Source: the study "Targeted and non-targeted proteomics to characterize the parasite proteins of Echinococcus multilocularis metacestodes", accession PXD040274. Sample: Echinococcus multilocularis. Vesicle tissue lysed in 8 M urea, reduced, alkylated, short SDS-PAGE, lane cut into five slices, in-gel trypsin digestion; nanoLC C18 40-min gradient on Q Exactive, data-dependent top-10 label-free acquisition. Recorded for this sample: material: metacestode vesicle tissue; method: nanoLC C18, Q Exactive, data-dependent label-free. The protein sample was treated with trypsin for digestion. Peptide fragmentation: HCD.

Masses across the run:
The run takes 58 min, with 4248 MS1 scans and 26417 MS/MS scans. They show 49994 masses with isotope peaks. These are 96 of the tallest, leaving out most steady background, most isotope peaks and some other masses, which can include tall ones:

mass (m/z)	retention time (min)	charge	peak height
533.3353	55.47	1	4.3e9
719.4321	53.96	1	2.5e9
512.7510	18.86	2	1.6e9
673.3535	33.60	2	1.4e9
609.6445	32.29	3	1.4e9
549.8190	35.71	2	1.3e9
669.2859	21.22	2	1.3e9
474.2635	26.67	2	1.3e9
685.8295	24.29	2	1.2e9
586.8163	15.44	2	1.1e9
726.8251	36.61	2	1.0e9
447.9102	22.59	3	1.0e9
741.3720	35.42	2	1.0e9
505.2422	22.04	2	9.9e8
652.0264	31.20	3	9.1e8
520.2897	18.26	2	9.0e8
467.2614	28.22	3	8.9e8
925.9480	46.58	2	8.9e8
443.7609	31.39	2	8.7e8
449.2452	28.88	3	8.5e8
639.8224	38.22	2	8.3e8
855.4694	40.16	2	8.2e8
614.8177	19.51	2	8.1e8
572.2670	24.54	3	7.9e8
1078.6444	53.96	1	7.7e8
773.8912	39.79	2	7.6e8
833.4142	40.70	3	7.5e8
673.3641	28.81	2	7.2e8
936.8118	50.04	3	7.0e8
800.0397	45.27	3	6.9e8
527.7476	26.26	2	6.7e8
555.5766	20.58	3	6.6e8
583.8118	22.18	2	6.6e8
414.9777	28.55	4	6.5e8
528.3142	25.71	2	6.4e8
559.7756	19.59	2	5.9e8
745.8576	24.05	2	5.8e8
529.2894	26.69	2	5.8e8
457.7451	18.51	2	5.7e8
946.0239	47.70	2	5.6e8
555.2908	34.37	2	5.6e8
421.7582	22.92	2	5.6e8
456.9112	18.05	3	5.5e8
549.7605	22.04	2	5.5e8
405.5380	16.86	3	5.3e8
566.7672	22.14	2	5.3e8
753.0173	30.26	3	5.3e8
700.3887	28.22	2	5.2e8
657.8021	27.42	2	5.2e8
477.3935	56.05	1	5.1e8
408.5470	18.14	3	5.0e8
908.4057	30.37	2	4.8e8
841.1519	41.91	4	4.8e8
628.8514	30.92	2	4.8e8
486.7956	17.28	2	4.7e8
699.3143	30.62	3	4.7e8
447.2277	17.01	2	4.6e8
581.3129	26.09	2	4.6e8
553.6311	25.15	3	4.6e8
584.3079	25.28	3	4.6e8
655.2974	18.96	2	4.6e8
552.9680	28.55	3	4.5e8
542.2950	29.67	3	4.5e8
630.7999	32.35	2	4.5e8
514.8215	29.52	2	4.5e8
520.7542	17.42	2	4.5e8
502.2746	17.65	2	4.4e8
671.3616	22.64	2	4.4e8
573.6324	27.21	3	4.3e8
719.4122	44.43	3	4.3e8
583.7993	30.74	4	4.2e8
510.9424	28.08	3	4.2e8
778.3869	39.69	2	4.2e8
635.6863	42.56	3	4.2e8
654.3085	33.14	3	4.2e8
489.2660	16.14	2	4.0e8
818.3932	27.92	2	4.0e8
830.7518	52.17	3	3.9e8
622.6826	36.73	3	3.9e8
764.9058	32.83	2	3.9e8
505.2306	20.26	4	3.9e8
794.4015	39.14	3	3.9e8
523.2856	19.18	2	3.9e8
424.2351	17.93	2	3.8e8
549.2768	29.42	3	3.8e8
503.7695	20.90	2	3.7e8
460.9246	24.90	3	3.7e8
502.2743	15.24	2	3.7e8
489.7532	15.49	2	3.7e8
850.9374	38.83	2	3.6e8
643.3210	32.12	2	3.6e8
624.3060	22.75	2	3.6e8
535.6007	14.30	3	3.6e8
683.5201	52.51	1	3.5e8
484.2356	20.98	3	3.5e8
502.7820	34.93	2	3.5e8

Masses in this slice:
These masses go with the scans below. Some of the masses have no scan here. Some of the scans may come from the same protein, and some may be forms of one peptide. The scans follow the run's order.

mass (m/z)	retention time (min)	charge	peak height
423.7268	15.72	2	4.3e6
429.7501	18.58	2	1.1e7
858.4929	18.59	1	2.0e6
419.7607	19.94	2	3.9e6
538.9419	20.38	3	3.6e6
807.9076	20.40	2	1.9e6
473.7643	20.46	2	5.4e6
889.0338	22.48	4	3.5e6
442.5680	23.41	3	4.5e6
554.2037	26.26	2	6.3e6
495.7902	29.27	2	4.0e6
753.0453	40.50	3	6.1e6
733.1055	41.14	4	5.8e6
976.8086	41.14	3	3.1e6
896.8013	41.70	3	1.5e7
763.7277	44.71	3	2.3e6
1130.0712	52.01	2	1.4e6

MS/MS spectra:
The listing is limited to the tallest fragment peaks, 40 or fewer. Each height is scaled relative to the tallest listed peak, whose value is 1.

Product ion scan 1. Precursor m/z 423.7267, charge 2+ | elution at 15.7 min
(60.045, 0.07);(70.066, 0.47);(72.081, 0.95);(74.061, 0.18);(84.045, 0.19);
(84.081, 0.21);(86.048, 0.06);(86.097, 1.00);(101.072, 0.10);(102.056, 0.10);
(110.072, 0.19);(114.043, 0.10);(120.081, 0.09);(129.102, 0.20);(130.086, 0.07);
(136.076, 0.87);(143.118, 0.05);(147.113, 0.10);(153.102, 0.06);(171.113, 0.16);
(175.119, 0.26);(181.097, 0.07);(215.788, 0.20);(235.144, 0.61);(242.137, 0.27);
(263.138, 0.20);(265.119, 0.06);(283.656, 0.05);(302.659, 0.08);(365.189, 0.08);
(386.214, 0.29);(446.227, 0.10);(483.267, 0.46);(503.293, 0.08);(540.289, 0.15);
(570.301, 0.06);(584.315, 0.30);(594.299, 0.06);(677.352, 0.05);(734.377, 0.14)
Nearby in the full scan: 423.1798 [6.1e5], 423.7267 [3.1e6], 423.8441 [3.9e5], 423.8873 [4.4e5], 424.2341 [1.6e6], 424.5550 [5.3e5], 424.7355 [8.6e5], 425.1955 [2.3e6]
Assigned peaks: 175.119 = y1, 386.214 = y3, 483.267 = y4, 242.137 = y4(2+), 584.315 = y5, 263.138 = b2, 283.656 = y5-H2O(2+), 365.189 = y6-H2O(2+), 235.144 = a2, 265.119 = int. YT, 70.066 = imm(P), 72.081 = imm(V), 74.061 = imm(T), 136.076 = imm(Y)
Rank 1: VYTPPNR [0.98]

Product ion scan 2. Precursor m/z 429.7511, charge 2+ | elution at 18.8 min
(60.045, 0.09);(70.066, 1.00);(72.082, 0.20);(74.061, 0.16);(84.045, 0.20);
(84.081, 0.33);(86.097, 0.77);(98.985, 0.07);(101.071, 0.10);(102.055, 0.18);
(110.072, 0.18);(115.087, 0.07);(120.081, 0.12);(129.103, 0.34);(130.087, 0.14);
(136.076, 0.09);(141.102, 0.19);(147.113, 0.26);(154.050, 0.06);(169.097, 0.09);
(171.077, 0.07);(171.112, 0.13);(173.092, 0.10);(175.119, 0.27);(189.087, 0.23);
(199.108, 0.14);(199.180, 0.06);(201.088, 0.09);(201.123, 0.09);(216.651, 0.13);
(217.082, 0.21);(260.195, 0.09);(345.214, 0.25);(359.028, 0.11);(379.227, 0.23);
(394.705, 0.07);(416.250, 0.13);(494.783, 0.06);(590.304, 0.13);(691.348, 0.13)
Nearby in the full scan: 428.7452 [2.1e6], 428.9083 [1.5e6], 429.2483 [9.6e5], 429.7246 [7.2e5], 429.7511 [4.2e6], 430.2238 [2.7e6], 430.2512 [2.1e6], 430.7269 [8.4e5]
Assigned peaks: 147.113 = y1, 345.214 = y3, 416.250 = y4, 217.082 = b2, 129.103 = y1-H2O, 130.087 = y1-NH3, 60.045 = a1, 189.087 = a2, 141.102 = int. AP-CO, 169.097 = int. AP, 171.112 = int. PT-CO, 199.108 = int. PT, 70.066 = imm(P), 74.061 = imm(T), 84.045 = imm(E-H2O), 84.081 = imm(K-NH3), 86.097 = imm(L/I), 102.055 = imm(E)
Rank 1: SELIAPTK [0.99]

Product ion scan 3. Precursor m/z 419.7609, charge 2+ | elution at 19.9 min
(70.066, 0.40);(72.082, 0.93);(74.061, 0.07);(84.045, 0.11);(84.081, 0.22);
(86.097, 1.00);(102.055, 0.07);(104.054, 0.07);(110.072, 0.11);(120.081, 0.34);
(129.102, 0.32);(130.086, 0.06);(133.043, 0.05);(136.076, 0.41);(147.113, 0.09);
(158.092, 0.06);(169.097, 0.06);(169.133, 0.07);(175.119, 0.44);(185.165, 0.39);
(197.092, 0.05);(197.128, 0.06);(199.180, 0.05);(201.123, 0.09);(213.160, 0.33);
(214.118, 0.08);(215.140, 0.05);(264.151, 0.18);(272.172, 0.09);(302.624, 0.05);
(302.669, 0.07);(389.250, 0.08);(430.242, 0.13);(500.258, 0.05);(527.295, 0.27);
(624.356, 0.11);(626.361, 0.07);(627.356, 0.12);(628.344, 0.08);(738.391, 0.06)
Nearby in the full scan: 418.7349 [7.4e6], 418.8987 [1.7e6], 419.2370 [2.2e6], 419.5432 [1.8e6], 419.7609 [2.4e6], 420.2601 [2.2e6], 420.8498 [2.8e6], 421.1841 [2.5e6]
Assigned peaks: 175.119 = y1, 430.242 = y4, 527.295 = y5, 264.151 = y5(2+), 626.361 = y6, 213.160 = b2, 158.092 = y1-NH3, 185.165 = a2, 169.133 = int. VP-CO, 197.128 = int. VP, 70.066 = imm(P), 72.082 = imm(V), 86.097 = imm(L/I)
Rank 1: VLVPPSAR [0.95]

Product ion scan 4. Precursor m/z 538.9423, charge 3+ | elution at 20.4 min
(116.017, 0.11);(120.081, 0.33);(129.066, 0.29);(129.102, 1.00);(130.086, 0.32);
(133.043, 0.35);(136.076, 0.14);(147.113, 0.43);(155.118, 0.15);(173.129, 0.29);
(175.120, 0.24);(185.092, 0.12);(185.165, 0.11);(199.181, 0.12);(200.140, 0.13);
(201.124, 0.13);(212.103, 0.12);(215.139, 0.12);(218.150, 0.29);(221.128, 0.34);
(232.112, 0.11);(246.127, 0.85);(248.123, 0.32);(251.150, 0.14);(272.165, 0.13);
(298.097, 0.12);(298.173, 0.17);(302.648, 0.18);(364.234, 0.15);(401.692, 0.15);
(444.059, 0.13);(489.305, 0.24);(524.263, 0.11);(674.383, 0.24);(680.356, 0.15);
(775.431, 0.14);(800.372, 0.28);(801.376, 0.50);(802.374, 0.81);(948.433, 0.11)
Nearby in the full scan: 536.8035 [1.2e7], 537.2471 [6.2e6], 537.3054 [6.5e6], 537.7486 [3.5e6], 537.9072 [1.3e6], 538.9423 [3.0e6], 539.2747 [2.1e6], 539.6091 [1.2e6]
Assigned peaks: 147.113 = y1, 218.150 = y2, 489.305 = y5, 674.383 = y7, 775.431 = y8, 364.234 = b3, 524.263 = b4, 680.356 = b6, 129.102 = y1-H2O, 130.086 = y1-NH3, 200.140 = y2-H2O, 201.124 = y2-NH3, 199.181 = a2, 133.043 = imm(C(cam))
Rank 1: ILHC(+57.02)VGC(+57.02)TGQSALAK [0.99]

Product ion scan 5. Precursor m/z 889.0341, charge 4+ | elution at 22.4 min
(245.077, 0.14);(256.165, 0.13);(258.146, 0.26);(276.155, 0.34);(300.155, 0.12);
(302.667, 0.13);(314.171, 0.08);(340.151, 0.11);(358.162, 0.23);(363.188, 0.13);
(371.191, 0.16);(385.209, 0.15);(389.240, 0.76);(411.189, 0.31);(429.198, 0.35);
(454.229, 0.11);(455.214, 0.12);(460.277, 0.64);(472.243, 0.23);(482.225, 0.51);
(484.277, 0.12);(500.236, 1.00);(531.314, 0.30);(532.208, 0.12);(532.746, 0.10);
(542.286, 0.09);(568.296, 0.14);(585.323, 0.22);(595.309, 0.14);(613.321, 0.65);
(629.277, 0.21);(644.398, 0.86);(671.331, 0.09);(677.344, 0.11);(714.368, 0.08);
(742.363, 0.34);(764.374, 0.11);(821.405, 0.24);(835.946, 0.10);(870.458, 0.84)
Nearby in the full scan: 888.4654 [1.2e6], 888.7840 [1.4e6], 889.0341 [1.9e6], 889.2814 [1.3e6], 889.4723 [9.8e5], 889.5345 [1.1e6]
Assigned peaks: none made
Rank 1: not identified

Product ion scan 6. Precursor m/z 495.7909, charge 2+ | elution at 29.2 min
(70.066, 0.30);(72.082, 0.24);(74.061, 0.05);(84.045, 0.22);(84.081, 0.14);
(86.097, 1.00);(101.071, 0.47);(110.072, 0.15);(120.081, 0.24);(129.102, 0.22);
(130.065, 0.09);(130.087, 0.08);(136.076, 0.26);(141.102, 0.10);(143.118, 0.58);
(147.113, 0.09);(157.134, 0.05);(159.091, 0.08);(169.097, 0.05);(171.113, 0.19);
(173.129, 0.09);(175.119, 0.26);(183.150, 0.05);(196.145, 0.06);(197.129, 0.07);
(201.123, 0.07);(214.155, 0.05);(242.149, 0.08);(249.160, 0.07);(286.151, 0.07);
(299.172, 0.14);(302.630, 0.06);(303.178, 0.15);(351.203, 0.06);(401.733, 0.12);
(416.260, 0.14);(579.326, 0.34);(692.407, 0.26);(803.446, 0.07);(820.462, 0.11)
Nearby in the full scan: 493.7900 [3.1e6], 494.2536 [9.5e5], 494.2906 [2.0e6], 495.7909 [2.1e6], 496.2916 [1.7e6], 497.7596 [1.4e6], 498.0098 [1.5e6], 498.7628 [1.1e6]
Assigned peaks: 175.119 = y1, 303.178 = y2, 416.260 = y3, 579.326 = y4, 692.407 = y5, 820.462 = y6, 171.113 = b2, 299.172 = b3, 286.151 = y2-NH3, 803.446 = y6-NH3, 143.118 = a2, 214.155 = int. LQ-CO, 242.149 = int. LQ, 84.045 = imm(Q-NH3), 86.097 = imm(L/I), 101.071 = imm(Q), 136.076 = imm(Y)
Rank 1: GLQLYIQR [0.99]

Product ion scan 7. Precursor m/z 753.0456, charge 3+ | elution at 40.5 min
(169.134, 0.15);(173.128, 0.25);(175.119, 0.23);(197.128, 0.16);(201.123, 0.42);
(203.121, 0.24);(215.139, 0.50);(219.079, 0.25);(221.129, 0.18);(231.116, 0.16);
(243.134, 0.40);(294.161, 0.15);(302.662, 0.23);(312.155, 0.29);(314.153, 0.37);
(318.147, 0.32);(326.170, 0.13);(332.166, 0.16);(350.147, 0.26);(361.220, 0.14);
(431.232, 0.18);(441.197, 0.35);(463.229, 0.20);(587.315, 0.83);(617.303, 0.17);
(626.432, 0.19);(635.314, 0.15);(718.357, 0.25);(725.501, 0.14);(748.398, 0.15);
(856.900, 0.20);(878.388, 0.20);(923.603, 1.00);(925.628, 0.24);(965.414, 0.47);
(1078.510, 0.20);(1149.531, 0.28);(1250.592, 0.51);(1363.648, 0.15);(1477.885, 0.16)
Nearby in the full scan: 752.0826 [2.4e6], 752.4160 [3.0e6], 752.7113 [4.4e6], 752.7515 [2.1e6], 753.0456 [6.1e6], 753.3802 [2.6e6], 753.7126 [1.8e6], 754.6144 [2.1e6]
Assigned peaks: 175.119 = y1, 361.220 = y3, 587.315 = y5, 294.161 = y5(2+), 718.357 = y6, 878.388 = y7, 965.414 = y8, 1078.510 = y9, 1149.531 = y10, 1250.592 = y11, 856.900 = y15(2+), 201.123 = b2, 332.166 = b3, 431.232 = b4, 314.153 = b3-H2O, 173.128 = a2, 197.128 = int. LT-H2O, 203.121 = int. MV-CO, 215.139 = int. LT, 219.079 = int. SM, 231.116 = int. MV, 318.147 = int. SMV, 326.170 = int. IPD, 350.147 = int. PDH, 463.229 = int. IPDH, 635.314 = int. PDHLTA
Rank 1: ISMVIPDHLTALSC(+57.02)MPEVSR as its M+1 isotope [0.99]

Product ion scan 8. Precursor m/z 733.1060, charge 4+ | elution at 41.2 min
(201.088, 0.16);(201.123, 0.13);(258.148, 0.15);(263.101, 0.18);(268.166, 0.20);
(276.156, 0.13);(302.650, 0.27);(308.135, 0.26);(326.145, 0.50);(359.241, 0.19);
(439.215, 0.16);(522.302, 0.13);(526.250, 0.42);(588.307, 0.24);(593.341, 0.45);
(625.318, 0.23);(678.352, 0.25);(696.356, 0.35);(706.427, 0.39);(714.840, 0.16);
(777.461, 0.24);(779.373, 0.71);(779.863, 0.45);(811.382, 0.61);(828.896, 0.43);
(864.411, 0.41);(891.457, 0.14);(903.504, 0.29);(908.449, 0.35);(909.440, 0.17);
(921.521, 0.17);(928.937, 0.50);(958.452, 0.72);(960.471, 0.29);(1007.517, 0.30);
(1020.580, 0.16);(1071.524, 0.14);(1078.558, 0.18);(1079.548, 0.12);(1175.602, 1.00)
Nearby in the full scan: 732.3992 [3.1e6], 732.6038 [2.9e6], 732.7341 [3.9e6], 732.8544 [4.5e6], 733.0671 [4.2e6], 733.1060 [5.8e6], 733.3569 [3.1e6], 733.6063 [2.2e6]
Assigned peaks: 276.156 = y2, 439.215 = y3, 526.250 = y4, 625.318 = y5, 696.356 = y6, 811.382 = y7, 958.452 = y8, 326.145 = b3, 714.840 = b13(2+), 828.896 = b15(2+), 864.411 = b16(2+), 928.937 = b17(2+), 258.148 = y2-H2O, 678.352 = y6-H2O, 308.135 = b3-H2O, 201.088 = int. AE, 263.101 = int. FD
Rank 1: TSHPIEVEVHSPDEVAEIFDAVSYEK as its M+2 isotope [0.99]

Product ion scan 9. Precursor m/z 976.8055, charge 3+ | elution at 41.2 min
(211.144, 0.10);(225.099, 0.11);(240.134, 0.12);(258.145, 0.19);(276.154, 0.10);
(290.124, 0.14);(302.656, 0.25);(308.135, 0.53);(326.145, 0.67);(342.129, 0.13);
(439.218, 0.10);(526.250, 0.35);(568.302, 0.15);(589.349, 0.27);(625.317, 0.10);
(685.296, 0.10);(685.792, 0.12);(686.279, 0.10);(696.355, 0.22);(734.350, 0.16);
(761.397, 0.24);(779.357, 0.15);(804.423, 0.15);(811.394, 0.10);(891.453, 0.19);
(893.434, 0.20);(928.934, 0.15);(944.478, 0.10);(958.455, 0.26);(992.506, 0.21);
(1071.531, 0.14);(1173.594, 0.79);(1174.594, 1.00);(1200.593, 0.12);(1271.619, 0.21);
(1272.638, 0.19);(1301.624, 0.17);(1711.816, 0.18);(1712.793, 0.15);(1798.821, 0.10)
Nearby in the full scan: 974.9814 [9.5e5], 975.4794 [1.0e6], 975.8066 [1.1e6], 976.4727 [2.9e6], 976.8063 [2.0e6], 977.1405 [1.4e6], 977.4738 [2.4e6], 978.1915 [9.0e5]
Assigned peaks: 276.154 = y2, 439.218 = y3, 526.250 = y4, 625.317 = y5, 696.355 = y6, 811.394 = y7, 958.455 = y8, 1071.531 = y9, 1200.593 = y10, 1271.619 = y11, 1711.816 = y15, 1798.821 = y16, 1301.624 = y23(2+), 326.145 = b3, 893.434 = b8, 992.506 = b9, 779.357 = b14(2+), 928.934 = b17(2+), 258.145 = y2-H2O, 308.135 = b3-H2O, 211.144 = int. PI, 225.099 = int. SH, 342.129 = int. PDE
Rank 1: TSHPIEVEVHSPDEVAEIFDAVSYEK as its M+1 isotope [0.99]

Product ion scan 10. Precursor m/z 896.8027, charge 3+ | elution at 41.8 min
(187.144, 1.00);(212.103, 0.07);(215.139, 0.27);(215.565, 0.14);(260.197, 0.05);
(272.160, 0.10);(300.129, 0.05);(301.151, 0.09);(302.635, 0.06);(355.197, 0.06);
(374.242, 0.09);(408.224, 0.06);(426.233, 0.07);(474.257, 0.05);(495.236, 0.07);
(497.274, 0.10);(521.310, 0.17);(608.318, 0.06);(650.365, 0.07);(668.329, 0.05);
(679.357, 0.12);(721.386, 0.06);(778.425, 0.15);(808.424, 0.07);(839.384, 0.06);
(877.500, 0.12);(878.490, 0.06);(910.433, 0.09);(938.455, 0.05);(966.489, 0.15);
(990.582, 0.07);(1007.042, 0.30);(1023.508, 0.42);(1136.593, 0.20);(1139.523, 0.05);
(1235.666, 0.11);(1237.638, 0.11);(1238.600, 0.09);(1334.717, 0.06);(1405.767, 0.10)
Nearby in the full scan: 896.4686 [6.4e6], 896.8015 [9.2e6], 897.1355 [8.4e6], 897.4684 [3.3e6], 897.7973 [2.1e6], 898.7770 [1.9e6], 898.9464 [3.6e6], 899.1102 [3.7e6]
Assigned peaks: none made
Rank 1: no reliable match

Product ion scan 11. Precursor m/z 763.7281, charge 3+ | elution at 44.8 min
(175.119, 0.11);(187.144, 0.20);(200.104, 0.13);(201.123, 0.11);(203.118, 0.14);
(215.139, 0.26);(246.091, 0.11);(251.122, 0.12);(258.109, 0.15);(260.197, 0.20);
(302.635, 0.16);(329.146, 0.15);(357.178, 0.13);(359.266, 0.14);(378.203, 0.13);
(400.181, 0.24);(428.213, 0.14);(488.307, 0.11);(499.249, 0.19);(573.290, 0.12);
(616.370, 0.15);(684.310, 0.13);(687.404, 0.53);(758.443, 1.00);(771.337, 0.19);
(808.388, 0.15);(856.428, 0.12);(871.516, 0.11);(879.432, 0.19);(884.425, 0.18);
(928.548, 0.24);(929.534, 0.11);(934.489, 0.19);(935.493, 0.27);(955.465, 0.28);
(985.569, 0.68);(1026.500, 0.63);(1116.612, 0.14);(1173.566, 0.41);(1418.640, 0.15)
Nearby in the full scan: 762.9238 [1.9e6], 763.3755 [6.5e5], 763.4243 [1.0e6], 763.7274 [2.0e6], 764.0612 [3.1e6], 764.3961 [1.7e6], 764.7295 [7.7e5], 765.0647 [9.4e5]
Assigned peaks: 260.197 = y2, 359.266 = y3, 488.307 = y4, 616.370 = y5, 687.404 = y6, 758.443 = y7, 871.516 = y8, 928.548 = y9, 985.569 = y10, 1116.612 = y11, 684.310 = b7, 771.337 = b8, 884.425 = b9, 955.465 = b10, 1026.500 = b11, 1173.566 = b12, 1418.640 = b15, 856.428 = a9, 200.104 = int. AQ, 201.123 = int. SI, 246.091 = int. MGG, 258.109 = int. QE, 329.146 = int. AQE, 357.178 = int. QEV, 400.181 = int. AAQE, 428.213 = int. AQEV
Rank 1: FGGGEVHSIAAFMGGIAAQEVIK [0.99]

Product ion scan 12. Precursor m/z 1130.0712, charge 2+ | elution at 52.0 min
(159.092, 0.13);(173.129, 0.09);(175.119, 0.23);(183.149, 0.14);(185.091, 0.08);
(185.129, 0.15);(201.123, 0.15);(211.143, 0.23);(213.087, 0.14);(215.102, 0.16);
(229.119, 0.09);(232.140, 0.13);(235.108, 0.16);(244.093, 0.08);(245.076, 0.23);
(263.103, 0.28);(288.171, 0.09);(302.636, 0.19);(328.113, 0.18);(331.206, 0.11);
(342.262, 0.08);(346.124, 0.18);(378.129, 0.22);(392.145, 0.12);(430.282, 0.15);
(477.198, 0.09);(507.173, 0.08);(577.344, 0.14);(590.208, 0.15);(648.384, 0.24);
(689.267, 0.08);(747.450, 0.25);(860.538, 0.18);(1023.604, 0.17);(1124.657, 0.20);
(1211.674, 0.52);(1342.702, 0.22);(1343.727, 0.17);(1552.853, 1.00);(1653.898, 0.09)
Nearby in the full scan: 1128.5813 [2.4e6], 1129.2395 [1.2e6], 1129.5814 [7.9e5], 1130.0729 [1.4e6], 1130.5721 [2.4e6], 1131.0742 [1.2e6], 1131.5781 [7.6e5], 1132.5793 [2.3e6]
Assigned peaks: 175.119 = y1, 232.140 = y2, 331.206 = y3, 430.282 = y4, 577.344 = y5, 648.384 = y6, 747.450 = y7, 860.538 = y8, 1023.604 = y9, 1124.657 = y10, 1211.674 = y11, 1342.702 = y12, 1552.853 = y14, 1653.898 = y15, 215.102 = b2, 477.198 = b4, 689.267 = b6-H2O, 183.149 = int. PL-CO, 211.143 = int. PL, 235.108 = int. DF-CO, 245.076 = int. DE, 263.103 = int. DF, 328.113 = int. DET-H2O, 346.124 = int. DET, 378.129 = int. DFD, 392.145 = int. FDE, 507.173 = int. DFDE
Rank 1: VDFDETPLMSTYIVAFVVGR [0.99]

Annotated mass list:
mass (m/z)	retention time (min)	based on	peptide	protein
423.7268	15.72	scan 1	VYTPPNR	Aminopeptidase (A0A068YET6)
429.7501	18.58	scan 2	SELIAPTK	Aminopeptidase (A0A068YET6)
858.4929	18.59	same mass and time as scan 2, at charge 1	SELIAPTK	Aminopeptidase (A0A068YET6)
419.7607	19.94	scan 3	VLVPPSAR	Aminopeptidase (A0A068YET6)
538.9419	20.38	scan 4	ILHC(+57.02)VGC(+57.02)TGQSALAK	Aminopeptidase (A0A068YET6)
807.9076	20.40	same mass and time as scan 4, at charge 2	ILHC(+57.02)VGC(+57.02)TGQSALAK	Aminopeptidase (A0A068YET6)
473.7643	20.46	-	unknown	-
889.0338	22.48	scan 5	unknown	-
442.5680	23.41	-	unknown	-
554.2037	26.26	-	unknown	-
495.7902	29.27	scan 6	GLQLYIQR	Aminopeptidase (A0A068YET6)
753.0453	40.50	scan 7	ISMVIPDHLTALSC(+57.02)MPEVSR as its M+1 isotope	Aminopeptidase (A0A068YET6)
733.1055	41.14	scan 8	TSHPIEVEVHSPDEVAEIFDAVSYEK as its M+2 isotope	Aminopeptidase (A0A068YET6)
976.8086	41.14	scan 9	TSHPIEVEVHSPDEVAEIFDAVSYEK as its M+1 isotope	Aminopeptidase (A0A068YET6)
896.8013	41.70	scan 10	unknown	-
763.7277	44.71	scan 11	FGGGEVHSIAAFMGGIAAQEVIK	NEDD8-activating enzyme E1 regulatory subunit (A0A068YAQ6)
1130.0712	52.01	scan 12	VDFDETPLMSTYIVAFVVGR	Aminopeptidase (A0A068YET6)

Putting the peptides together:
- Scans 1, 2, 3, 4, 6, 7, 8, 9 and 12: 8 peptides of Aminopeptidase (EmuJ_001105200, A0A068YET6). These scans cover residues 71-78, 162-181, 205-224, 240-246, 387-412, 432-439, 532-539 and 785-799 of its 926 residues.